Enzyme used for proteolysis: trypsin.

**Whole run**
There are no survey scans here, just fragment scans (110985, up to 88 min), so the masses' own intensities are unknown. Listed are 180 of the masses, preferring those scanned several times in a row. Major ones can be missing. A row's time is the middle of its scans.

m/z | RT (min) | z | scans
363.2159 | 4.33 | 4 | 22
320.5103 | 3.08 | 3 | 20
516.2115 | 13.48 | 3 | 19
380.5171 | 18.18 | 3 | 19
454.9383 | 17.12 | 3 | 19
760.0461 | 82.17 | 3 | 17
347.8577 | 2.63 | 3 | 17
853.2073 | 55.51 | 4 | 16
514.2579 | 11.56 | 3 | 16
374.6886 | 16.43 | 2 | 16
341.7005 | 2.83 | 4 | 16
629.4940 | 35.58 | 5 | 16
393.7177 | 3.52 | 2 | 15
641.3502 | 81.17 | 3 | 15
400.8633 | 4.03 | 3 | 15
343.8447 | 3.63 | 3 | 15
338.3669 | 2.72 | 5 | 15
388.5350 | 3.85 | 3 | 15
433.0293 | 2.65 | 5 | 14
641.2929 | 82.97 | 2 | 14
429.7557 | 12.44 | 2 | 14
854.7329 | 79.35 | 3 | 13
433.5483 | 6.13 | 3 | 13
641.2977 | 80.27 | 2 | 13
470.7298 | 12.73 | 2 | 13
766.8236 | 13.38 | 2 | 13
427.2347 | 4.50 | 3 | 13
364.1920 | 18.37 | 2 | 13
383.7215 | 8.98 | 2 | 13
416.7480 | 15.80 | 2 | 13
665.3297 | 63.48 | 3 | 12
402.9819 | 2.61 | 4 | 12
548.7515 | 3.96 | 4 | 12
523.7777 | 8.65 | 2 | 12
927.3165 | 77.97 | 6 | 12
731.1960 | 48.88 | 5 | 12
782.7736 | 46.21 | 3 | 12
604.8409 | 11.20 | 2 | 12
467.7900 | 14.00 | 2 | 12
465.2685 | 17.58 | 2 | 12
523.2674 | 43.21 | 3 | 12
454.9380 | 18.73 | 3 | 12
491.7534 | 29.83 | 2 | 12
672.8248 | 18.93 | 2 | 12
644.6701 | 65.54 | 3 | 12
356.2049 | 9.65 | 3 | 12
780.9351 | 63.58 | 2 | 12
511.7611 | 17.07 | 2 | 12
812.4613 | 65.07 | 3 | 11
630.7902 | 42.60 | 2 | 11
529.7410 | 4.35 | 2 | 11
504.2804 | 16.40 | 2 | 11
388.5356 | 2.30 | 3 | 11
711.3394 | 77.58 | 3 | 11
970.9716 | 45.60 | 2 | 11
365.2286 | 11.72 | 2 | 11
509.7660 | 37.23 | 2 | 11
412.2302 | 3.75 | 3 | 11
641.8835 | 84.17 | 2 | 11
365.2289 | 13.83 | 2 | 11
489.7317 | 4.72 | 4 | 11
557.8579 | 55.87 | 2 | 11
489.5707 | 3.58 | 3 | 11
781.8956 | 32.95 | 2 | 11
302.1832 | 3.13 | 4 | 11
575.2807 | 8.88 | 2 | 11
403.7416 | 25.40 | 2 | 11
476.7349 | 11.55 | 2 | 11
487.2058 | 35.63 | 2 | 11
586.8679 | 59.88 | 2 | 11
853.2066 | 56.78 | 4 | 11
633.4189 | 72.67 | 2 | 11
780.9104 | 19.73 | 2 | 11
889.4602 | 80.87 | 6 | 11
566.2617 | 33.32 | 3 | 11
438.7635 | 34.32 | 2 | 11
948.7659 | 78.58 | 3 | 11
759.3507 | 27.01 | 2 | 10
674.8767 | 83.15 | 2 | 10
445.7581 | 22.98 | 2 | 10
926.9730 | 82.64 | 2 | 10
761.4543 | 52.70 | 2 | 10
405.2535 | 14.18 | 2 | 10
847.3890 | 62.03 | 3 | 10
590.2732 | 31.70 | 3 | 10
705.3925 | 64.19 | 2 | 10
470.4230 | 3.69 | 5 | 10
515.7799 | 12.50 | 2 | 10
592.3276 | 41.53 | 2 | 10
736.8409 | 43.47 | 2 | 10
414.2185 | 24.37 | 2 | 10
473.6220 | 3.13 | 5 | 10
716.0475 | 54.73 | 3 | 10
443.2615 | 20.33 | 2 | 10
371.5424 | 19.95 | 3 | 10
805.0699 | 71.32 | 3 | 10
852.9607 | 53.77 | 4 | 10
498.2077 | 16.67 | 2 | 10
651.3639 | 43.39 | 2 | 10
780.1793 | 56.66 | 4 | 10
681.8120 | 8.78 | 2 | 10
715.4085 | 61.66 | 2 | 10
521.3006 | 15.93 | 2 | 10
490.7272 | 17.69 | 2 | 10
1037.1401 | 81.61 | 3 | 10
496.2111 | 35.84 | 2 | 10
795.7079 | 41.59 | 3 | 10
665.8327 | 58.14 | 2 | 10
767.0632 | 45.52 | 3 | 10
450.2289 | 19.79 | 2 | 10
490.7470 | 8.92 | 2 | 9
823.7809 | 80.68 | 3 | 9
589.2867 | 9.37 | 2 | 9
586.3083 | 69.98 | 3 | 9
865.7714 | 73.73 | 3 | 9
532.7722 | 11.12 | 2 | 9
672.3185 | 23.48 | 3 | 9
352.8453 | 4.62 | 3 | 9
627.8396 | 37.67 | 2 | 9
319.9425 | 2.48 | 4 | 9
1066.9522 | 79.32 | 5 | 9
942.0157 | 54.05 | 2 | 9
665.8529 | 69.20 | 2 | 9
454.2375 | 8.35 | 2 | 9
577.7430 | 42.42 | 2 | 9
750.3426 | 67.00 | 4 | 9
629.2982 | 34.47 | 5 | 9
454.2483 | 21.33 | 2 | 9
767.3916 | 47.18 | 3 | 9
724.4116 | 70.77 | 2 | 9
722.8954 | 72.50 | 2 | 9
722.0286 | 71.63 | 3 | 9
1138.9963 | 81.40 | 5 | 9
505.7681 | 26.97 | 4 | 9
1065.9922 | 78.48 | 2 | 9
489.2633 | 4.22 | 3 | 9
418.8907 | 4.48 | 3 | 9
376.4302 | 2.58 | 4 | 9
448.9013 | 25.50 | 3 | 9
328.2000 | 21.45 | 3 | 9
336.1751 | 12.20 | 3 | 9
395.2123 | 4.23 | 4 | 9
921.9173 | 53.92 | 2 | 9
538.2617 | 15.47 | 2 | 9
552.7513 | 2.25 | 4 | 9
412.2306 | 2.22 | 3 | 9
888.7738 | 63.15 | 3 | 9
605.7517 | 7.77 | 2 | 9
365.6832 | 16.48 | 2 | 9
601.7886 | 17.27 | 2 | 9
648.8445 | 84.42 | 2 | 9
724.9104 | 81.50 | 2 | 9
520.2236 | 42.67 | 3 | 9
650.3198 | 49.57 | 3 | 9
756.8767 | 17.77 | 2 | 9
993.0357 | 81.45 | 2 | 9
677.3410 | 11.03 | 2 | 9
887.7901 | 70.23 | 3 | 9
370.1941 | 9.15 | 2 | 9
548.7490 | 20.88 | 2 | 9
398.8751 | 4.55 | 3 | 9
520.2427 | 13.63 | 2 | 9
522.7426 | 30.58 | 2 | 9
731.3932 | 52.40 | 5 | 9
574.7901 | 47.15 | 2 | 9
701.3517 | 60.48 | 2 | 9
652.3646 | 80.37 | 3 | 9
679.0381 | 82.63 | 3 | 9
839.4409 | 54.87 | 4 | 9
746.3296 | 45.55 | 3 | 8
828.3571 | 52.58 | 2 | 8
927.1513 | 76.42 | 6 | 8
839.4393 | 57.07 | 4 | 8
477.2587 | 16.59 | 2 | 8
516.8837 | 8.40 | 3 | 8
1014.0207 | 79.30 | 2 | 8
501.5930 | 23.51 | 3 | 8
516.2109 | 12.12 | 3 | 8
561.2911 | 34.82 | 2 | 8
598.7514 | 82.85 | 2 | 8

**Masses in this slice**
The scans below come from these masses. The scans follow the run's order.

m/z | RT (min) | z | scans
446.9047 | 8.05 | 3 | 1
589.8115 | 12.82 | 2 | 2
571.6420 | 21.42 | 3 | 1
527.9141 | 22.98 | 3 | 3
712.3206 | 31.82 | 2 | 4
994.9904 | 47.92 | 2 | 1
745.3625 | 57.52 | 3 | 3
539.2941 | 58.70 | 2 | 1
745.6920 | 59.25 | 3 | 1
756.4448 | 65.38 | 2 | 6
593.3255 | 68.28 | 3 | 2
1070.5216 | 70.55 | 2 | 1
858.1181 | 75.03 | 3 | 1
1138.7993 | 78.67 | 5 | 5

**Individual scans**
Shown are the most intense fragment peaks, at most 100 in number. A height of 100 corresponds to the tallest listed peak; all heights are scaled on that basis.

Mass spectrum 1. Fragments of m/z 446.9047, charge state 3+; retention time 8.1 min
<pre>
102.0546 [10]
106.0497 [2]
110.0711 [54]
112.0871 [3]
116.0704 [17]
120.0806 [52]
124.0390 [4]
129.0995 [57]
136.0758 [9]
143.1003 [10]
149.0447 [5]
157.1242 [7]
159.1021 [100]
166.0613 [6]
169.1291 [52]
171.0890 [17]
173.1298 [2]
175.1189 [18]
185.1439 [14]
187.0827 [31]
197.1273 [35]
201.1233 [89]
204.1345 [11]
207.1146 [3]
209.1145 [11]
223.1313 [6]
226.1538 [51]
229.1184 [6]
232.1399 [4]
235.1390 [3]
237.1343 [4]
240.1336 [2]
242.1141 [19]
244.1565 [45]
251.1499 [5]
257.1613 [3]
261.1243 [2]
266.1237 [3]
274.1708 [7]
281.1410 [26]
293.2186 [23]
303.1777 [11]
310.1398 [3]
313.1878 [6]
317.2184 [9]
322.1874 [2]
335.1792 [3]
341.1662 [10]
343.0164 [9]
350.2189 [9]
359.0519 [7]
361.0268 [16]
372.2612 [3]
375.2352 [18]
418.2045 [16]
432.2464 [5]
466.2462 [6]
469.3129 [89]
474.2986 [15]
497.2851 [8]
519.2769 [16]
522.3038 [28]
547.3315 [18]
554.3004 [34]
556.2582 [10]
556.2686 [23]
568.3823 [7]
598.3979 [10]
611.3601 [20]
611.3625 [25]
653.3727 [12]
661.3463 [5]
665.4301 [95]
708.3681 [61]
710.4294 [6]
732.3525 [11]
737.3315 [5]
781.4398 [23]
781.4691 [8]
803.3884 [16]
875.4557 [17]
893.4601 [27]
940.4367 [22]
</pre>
Annotation:
  204.1345 y2
  317.2184 y3
  432.2464 y4
  732.3525 y7
  803.3884 y8
  201.1233 b2
  173.1298 a2
  110.0711 imm H
Candidates, best first:
1. TVVVHAGQDDLGK (85%)

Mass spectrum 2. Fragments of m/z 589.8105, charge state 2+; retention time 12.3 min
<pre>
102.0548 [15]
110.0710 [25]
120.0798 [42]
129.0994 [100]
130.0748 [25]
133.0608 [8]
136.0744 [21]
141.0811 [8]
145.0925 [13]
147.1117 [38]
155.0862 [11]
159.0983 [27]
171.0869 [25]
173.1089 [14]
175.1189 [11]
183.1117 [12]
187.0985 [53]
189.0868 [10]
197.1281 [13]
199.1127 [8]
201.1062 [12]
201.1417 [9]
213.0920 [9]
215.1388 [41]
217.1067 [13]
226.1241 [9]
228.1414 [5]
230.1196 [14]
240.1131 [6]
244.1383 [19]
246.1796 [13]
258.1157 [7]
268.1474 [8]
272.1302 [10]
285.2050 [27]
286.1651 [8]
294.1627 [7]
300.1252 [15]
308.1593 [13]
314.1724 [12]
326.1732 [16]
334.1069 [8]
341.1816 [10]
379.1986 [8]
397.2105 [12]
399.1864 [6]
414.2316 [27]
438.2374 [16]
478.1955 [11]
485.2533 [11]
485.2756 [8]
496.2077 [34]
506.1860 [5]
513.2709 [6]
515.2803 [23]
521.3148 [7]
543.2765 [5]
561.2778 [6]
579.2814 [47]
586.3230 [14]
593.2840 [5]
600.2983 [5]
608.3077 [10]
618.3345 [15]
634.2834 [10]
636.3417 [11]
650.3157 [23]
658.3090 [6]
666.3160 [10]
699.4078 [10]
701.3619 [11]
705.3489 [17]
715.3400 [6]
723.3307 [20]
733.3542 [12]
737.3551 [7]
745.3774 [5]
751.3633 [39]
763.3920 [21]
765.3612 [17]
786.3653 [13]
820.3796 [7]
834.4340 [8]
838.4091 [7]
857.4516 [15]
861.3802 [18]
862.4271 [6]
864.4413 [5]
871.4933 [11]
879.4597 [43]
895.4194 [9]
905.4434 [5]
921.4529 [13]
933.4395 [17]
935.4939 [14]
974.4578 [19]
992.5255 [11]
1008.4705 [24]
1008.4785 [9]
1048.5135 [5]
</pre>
Annotation:
  147.1117 y1
  246.1796 y2
  521.3148 y5
  636.3417 y6
  751.3633 y7
  879.4597 y8
  992.5255 y9
  543.2765 b5
  658.3090 b6
  715.3400 b7
  786.3653 b8
  933.4395 b9
  618.3345 y6-H2O
  733.3542 y7-H2O
  862.4271 y8-NH3
  515.2803 a5
  905.4434 a9
  102.0548 imm E
  120.0798 imm F
Candidates, best first:
1. GEIKDDGAFVK (90%)

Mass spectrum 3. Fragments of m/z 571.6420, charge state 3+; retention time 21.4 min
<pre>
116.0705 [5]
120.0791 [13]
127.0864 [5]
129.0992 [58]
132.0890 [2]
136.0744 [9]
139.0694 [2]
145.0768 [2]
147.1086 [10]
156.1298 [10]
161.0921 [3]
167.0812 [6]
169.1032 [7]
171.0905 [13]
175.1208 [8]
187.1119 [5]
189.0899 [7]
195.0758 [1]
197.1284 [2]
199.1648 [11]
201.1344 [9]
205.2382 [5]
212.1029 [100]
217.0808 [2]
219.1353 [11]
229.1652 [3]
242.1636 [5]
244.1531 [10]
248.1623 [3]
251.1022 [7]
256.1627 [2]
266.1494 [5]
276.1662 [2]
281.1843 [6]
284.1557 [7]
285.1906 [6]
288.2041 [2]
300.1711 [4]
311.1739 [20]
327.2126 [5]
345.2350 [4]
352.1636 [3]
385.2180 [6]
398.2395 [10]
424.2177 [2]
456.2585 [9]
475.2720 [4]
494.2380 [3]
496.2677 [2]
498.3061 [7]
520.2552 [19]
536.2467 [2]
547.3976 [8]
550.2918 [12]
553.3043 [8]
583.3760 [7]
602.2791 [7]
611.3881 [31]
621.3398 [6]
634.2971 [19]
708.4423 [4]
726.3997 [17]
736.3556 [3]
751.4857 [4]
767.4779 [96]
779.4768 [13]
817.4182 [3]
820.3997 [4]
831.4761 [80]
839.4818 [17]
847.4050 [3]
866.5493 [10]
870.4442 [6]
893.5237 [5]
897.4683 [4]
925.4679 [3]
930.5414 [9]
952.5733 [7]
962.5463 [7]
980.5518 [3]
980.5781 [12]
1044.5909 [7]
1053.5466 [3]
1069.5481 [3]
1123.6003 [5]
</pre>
Annotation:
  175.1208 y1
  276.1662 y2
  212.1029 y3++
  520.2552 y4
  634.2971 y5
  820.3997 y7
  385.2180 b3
  498.3061 b4
  611.3881 b5
  708.4423 b6
  779.4768 b7
  893.5237 b8
  980.5518 b9
  456.2585 y4-CH4SO
  870.4442 y8-CH4SO
  494.2380 y9-H2O++
  127.0864 b2-NH3++
  962.5463 b9-H2O
  751.4857 a7
  311.1739 int(VNP)
Candidates, best first:
1. IRDLLPANSVNPM(ox)TR (99%)

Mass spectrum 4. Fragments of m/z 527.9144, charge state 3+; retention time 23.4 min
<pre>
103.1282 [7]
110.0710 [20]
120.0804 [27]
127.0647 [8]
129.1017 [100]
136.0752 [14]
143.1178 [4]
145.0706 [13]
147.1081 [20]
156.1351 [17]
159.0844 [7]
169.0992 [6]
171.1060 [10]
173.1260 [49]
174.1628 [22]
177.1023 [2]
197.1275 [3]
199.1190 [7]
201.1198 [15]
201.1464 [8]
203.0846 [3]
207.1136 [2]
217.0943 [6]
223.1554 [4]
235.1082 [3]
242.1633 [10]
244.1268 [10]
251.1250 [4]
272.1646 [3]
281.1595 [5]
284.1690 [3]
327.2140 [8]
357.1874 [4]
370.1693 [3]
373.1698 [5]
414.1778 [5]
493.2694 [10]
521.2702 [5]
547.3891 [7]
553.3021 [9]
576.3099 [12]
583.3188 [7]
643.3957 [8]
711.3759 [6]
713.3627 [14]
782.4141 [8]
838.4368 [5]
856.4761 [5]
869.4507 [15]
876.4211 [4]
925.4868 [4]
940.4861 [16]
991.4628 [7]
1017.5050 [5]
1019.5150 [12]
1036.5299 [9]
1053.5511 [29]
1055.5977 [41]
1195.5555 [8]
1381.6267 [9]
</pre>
Annotation:
  576.3099 y5
  713.3627 y6
  357.1874 y6++
  876.4211 y7
  991.4628 y8
  1195.5555 y10
  1381.6267 y12
  201.1198 b2
  272.1646 b3
  173.1260 a2
  110.0710 imm H
  120.0804 imm F
  136.0752 imm Y
Candidates, best first:
1. SLADGFDYHSSINR (90%)

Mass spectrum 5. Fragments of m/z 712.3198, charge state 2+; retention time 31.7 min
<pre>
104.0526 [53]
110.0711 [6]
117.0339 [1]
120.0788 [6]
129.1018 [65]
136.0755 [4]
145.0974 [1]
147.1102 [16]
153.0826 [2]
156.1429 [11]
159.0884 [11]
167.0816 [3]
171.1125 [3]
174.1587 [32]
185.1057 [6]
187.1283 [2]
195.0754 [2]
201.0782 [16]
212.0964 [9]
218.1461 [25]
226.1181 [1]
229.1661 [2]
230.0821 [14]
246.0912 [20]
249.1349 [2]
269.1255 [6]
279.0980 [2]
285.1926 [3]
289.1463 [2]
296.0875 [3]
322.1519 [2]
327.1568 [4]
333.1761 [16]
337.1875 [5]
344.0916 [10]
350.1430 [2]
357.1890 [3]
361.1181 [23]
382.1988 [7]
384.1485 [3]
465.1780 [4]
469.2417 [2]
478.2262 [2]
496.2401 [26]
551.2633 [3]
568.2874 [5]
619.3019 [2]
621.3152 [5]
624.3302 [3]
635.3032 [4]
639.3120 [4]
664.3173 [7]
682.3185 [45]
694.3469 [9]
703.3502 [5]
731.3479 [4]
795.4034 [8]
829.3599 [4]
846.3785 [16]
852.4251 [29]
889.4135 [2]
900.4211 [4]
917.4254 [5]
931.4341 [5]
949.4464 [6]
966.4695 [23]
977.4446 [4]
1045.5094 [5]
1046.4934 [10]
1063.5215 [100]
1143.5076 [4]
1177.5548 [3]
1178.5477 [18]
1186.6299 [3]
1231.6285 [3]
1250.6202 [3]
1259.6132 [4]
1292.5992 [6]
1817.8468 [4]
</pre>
Annotation:
  147.1102 y1
  333.1761 y3
  496.2401 y4
  682.3185 y5
  795.4034 y6
  852.4251 y7
  966.4695 y8
  1063.5215 y9
  1178.5477 y10
  1292.5992 y11
  246.0912 b2
  361.1181 b3
  129.1018 y1-H2O
  478.2262 y4-H2O
  949.4464 y8-NH3
  1045.5094 y9-H2O
  1046.4934 y9-NH3
  344.0916 b3-NH3
  171.1125 int(GL)
  269.1255 int(PNG)
  279.0980 int(YD)
  384.1485 int(DPNG)
  465.1780 int(WYD)
  568.2874 int(PNGLW)
  731.3479 int(PNGLWY)
  104.0526 imm M
  136.0755 imm Y
Candidates, best first:
1. MNDPNGLWYDAK (99%)

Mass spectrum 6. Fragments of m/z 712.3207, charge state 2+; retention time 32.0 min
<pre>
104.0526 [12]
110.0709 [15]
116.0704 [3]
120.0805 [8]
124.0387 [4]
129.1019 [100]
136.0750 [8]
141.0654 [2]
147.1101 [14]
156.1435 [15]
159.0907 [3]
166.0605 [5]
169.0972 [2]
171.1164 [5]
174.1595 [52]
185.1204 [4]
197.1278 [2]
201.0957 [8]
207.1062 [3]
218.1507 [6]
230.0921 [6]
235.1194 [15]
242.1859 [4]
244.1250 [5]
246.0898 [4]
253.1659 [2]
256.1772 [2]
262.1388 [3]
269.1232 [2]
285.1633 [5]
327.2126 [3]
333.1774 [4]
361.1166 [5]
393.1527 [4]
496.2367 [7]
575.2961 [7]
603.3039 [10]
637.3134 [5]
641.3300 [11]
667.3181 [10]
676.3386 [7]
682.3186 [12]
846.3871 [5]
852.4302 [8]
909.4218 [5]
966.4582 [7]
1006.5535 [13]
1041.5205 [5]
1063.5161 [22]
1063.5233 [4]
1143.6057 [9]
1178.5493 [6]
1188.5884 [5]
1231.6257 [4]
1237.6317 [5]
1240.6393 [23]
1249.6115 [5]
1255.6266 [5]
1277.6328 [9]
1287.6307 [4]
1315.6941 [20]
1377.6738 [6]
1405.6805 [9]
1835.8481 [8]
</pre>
The same precursor as scan 5 and at about the same time. Recurring here: scan 5's y1, y3, y4, y5, y7, y8, y9 and y10.
Annotation:
  147.1101 y1
  218.1507 y2
  333.1774 y3
  496.2367 y4
  682.3186 y5
  852.4302 y7
  966.4582 y8
  1063.5233 y9
  1178.5493 y10
  246.0898 b2
  361.1166 b3
  129.1019 y1-H2O
  104.0526 imm M
  136.0750 imm Y
  159.0907 imm W
Candidates, best first:
1. MNDPNGLWYDAK (99%)

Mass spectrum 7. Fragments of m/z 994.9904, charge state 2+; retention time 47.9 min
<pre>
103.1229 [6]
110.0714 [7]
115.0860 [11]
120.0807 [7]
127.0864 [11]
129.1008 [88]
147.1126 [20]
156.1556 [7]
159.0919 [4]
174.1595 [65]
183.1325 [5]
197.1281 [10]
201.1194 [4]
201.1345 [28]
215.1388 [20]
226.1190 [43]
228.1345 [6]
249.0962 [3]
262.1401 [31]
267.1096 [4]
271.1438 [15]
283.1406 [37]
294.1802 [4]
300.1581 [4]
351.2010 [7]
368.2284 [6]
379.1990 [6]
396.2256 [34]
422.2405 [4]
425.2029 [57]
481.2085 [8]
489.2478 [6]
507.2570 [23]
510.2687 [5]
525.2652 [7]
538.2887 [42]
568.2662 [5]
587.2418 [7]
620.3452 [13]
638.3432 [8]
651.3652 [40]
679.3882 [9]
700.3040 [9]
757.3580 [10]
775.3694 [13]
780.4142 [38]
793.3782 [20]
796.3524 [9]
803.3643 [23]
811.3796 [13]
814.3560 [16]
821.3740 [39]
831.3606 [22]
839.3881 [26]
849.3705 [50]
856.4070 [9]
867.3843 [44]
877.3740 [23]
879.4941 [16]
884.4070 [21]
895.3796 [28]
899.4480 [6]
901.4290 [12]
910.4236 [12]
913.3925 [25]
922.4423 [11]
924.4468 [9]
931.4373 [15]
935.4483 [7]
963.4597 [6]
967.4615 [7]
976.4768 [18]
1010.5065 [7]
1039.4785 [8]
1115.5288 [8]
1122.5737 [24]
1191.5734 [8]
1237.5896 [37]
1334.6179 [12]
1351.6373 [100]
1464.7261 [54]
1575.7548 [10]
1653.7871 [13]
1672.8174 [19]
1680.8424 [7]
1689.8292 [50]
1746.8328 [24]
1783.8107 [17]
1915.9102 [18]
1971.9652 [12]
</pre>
Annotation:
  147.1126 y1
  262.1401 y2
  425.2029 y3
  538.2887 y4
  651.3652 y5
  780.4142 y6
  879.4941 y7
  1122.5737 y9
  1237.5896 y10
  1351.6373 y11
  1464.7261 y12
  1689.8292 y14
  1746.8328 y15
  300.1581 b3
  525.2652 b5
  638.3432 b6
  129.1008 y1-H2O
  1334.6179 y11-NH3
  1575.7548 y13-NH3
  1672.8174 y14-NH3
  379.1990 b4-H2O
  507.2570 b5-H2O
  620.3452 b6-H2O
  1191.5734 b11-H2O
  215.1388 a2
  283.1406 int(GPQ)
  396.2256 int(LGPQ)
Candidates, best first:
1. ELGPQLNDDQVELLYDK (99%)

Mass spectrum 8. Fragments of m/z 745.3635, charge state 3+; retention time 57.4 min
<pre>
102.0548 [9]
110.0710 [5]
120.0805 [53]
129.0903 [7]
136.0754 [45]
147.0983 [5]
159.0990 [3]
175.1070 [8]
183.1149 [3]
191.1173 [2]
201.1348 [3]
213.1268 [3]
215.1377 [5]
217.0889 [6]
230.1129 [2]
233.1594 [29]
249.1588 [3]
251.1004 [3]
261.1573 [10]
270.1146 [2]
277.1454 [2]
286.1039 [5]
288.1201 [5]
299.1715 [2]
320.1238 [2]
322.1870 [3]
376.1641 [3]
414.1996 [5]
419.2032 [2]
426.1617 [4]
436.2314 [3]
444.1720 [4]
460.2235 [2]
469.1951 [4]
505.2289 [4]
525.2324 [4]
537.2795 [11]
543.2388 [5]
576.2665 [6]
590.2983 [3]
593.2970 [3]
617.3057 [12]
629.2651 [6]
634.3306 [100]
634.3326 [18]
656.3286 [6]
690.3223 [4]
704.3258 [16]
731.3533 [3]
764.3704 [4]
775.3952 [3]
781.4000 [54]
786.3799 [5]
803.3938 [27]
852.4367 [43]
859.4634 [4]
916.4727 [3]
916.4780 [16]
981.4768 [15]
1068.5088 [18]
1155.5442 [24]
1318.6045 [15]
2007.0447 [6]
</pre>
Annotation:
  322.1870 y2
  436.2314 y3
  537.2795 y4
  634.3306 y5
  781.4000 y6
  852.4367 y7
  981.4768 y8
  1068.5088 y9
  1155.5442 y10
  1318.6045 y11
  261.1573 b2
  505.2289 b4
  576.2665 b5
  704.3258 b6
  803.3938 b7
  916.4780 b8
  419.2032 y3-NH3
  617.3057 y5-NH3
  764.3704 y6-NH3
  775.3952 a7
  251.1004 int(YS)
  288.1201 int(SEA)
  299.1715 int(AQV)
  414.1996 int(DAQV)
  444.1720 int(EDAQ)
  102.0548 imm E
  120.0805 imm F
  136.0754 imm Y
Candidates, best first:
1. FIEDAQVLYSSEAFPTNFR (99%)

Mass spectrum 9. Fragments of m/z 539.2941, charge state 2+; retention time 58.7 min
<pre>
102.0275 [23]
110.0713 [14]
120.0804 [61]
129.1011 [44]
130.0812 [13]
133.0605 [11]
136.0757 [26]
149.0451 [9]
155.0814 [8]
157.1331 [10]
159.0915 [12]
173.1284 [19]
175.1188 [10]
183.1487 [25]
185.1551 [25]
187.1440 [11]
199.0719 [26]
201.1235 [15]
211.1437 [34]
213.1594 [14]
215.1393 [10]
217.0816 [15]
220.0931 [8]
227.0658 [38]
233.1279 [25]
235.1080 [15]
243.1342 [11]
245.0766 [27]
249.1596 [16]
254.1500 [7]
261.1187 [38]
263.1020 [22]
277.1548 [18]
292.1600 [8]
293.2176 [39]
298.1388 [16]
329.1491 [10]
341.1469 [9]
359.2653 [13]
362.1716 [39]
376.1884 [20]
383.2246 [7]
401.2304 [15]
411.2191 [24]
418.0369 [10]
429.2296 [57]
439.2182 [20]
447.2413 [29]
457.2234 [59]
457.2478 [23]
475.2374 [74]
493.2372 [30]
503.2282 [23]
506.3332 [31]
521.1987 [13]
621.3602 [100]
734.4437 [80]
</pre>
Annotation:
  359.2653 y3
  506.3332 y4
  621.3602 y5
  734.4437 y6
  245.0766 b2
  129.1011 y1-H2O
  227.0658 b2-H2O
  439.2182 b4-H2O
  217.0816 a2
  362.1716 int(DFV)
  376.1884 int(IDF)
  120.0804 imm F
Candidates, best first:
1. EDVIDFVLK (99%)

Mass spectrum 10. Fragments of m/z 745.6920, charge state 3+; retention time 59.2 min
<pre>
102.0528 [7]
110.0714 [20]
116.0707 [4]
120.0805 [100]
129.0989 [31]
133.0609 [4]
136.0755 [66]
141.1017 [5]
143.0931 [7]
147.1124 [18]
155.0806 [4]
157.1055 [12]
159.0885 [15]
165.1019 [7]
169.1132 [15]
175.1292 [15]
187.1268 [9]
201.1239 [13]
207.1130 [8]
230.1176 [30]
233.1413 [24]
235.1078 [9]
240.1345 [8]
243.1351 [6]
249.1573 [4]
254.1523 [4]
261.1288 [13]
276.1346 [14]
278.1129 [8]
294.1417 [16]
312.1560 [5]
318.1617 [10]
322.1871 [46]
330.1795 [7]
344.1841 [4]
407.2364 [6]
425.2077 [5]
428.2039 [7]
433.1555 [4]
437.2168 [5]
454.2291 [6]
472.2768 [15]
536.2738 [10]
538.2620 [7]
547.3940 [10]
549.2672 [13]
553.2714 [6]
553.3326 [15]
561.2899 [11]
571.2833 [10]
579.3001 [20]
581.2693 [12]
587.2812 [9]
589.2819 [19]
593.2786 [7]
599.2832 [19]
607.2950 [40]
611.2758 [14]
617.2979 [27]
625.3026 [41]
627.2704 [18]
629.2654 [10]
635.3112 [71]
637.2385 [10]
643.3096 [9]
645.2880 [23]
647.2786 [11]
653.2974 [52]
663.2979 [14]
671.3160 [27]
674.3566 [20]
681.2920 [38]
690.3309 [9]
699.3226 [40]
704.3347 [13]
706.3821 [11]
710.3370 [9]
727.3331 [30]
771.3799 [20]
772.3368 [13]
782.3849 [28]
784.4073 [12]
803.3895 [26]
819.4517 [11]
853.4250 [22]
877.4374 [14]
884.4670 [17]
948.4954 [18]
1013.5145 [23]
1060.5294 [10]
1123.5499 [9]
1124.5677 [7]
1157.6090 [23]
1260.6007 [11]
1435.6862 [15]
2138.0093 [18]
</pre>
Relative to scan 8, this peptide measures about 0.99 Da heavier. The peaks in common include that scan's b6, b7 and y2. Shifted by that mass: scan 8's y3 to 437.2168, y4 to 538.2620, y5 to 635.3112, y6 to 782.3849, y7 to 853.4250.
Annotation:
  322.1871 y2
  437.2168 y3
  538.2620 y4
  635.3112 y5
  318.1617 y5++
  782.3849 y6
  853.4250 y7
  704.3347 b6
  803.3895 b7
  617.2979 y5-H2O
  1435.6862 b13-H2O
  120.0805 imm F
  136.0755 imm Y
Candidates, best first:
1. FIEDAQVLYSSEAFPTN(deam)FR (90%)

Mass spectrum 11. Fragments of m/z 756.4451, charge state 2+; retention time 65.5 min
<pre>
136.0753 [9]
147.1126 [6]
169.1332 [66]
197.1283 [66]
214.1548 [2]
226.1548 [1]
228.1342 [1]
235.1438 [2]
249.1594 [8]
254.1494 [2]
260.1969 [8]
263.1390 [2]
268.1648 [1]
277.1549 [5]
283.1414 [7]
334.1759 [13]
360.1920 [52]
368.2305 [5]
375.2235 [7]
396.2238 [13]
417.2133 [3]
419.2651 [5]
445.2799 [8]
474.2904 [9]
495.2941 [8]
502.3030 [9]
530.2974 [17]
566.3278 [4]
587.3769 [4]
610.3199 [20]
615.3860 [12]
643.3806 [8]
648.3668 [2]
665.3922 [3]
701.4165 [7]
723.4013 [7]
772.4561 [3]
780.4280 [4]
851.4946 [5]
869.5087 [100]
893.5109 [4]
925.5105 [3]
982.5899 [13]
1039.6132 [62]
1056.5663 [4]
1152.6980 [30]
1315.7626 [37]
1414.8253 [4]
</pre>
Annotation:
  147.1126 y1
  260.1969 y2
  375.2235 y3
  474.2904 y4
  587.3769 y5
  701.4165 y6
  772.4561 y7
  869.5087 y8
  982.5899 y9
  1039.6132 y10
  1152.6980 y11
  1315.7626 y12
  1414.8253 y13
  197.1283 b2
  360.1920 b3
  530.2974 b5
  643.3806 b6
  925.5105 b9
  851.4946 y8-H2O
  169.1332 a2
  502.3030 a5
  615.3860 a6
  228.1342 int(NL)
  235.1438 int(VY-CO)
  249.1594 int(YL-CO)
  263.1390 int(VY)
  268.1648 int(GLP)
  277.1549 int(YL)
  283.1414 int(PAN)
  334.1759 int(YLG)
  396.2238 int(LPAN)
  495.2941 int(PANLV)
  610.3199 int(PANLVD)
  136.0753 imm Y
Candidates, best first:
1. PVYLGLPANLVDLK (99%)

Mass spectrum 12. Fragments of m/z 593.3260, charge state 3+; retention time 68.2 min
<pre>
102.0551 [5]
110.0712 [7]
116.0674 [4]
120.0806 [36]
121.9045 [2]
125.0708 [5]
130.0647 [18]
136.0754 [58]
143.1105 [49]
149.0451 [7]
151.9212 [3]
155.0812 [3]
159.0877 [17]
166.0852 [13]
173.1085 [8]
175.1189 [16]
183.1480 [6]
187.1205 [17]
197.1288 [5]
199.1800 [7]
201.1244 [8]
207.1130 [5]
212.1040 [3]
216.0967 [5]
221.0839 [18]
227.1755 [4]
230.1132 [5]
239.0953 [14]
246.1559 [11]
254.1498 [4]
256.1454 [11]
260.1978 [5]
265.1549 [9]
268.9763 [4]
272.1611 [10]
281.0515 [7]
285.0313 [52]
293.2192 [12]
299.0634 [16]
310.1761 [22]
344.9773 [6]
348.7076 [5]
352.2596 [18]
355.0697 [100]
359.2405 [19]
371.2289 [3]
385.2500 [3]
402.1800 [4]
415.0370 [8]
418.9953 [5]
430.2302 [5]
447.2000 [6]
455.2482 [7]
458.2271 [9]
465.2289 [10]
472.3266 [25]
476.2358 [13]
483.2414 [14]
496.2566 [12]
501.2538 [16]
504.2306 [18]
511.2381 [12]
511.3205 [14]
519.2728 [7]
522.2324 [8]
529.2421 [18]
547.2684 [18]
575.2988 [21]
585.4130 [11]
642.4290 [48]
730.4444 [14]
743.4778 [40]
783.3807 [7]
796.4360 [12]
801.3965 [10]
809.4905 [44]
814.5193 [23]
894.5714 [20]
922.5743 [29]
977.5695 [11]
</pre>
Annotation:
  175.1189 y1
  246.1559 y2
  359.2405 y3
  472.3266 y4
  585.4130 y5
  642.4290 y6
  743.4778 y7
  814.5193 y8
  977.5695 y9
  272.1611 b3
  801.3965 b8
  254.1498 b3-H2O
  783.3807 b8-H2O
  212.1040 int(SAA-H2O)
  230.1132 int(SAA)
  402.1800 int(TNW)
  136.0754 imm Y
Candidates, best first:
1. GLTNWSAAYATGLLLAR (85%)
2. GLTNWSAAYATGLLIAR (15%)
Mass alone cannot separate the I and L versions.

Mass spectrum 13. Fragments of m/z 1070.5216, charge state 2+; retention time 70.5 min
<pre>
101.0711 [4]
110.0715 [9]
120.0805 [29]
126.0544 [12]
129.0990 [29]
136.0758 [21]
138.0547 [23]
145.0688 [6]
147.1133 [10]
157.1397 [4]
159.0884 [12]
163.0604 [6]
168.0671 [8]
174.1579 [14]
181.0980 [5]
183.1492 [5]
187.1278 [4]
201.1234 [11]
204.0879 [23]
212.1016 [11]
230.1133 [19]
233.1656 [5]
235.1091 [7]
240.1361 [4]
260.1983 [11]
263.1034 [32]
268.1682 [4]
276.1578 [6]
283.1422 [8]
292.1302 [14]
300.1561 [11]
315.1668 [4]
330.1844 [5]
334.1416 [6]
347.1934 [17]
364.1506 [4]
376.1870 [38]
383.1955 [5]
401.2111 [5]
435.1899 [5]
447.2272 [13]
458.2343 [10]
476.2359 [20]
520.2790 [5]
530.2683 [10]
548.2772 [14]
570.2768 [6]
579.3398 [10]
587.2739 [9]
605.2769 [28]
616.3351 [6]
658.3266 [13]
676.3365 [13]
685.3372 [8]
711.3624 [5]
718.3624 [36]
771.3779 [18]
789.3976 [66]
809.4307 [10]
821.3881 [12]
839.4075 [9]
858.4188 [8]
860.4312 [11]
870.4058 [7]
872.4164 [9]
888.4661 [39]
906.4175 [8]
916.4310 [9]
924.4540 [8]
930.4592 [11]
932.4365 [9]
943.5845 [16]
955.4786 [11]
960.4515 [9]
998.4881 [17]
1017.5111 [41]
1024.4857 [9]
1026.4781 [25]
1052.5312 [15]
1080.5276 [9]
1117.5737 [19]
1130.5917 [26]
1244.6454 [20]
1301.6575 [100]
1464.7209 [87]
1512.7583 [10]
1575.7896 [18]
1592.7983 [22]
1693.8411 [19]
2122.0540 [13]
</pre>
Annotation:
  147.1133 y1
  276.1578 y2
  347.1934 y3
  476.2359 y4
  605.2769 y5
  718.3624 y6
  789.3976 y7
  888.4661 y8
  1017.5111 y9
  1130.5917 y10
  1244.6454 y11
  1301.6575 y12
  1464.7209 y13
  1592.7983 y14
  1693.8411 y15
  263.1034 b2
  376.1870 b3
  447.2272 b4
  548.2772 b5
  676.3365 b6
  839.4075 b7
  587.2739 y5-H2O
  771.3779 y7-H2O
  930.4592 y17-H2O++
  530.2683 b5-H2O
  658.3266 b6-H2O
  821.3881 b7-H2O
  235.1091 a2
  520.2790 a5
  212.1016 int(TQ-H2O)
  230.1133 int(TQ)
  292.1302 int(QY)
  300.1561 int(DLA)
  101.0711 imm Q
  120.0805 imm F
  136.0758 imm Y
Candidates, best first:
1. FDLATQYGNLEVALEEAEK (99%)

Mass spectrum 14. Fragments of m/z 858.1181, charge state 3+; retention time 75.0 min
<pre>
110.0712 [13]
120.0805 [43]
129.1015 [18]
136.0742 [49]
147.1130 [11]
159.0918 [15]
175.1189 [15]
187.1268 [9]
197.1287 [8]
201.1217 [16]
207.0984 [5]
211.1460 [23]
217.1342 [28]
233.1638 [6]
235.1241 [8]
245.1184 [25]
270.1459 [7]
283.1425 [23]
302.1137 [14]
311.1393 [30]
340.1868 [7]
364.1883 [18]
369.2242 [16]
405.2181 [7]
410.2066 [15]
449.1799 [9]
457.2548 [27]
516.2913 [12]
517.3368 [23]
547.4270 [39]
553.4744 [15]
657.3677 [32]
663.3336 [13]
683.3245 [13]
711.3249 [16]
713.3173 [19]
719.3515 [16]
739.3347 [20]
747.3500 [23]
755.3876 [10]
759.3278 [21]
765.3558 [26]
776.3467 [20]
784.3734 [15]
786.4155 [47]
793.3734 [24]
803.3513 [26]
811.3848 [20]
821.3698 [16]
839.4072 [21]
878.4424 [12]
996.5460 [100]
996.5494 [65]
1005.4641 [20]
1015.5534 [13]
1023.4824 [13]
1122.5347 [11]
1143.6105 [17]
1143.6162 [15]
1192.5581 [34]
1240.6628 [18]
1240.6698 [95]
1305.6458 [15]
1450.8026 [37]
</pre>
Annotation:
  175.1189 y1
  457.2548 y4
  657.3677 y6
  786.4155 y7
  996.5460 y9
  1143.6162 y10
  1240.6698 y11
  1450.8026 y13
  201.1217 b2
  364.1883 b3
  663.3336 b6
  1122.5347 b11
  1005.4641 b10-H2O
  283.1425 int(PNA)
  340.1868 int(PLE)
  120.0805 imm F
  136.0742 imm Y
Candidates, best first:
1. SLYVAEDSSAVPIPFPLESLPNAR (99%)

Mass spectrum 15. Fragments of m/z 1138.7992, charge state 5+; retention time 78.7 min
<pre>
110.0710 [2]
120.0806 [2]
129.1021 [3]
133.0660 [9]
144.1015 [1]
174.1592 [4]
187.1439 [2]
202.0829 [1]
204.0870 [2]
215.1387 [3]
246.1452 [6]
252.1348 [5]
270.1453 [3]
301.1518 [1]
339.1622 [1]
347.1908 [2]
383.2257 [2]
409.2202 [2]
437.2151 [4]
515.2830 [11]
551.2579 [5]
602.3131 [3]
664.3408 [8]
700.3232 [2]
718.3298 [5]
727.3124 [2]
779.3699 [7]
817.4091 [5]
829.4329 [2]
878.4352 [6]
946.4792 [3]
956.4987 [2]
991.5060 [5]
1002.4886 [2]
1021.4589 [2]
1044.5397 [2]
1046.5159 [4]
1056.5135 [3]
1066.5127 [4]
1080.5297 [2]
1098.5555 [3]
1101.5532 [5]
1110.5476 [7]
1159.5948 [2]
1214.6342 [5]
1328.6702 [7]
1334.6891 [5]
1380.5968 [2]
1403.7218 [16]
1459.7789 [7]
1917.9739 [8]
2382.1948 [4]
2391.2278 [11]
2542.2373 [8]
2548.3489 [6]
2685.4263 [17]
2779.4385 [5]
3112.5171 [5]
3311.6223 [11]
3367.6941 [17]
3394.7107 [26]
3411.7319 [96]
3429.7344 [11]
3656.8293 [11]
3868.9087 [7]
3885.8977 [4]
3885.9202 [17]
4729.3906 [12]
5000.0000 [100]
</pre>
Annotation: no ion series assigned
Candidates, best first: no confident match

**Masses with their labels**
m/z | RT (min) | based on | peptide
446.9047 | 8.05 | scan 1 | TVVVHAGQDDLGK
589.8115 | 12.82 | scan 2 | GEIKDDGAFVK
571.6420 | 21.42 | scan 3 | IRDLLPANSVNPM(ox)TR
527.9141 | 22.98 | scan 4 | SLADGFDYHSSINR
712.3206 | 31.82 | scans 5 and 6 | MNDPNGLWYDAK
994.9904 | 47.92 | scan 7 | ELGPQLNDDQVELLYDK
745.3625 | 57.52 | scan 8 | FIEDAQVLYSSEAFPTNFR
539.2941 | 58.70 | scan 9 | EDVIDFVLK
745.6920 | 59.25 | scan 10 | FIEDAQVLYSSEAFPTN(deam)FR
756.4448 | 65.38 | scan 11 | PVYLGLPANLVDLK
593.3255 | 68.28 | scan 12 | GLTNWSAAYATGLLLAR
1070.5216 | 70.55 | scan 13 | FDLATQYGNLEVALEEAEK
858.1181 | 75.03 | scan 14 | SLYVAEDSSAVPIPFPLESLPNAR
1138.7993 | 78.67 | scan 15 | unlabelled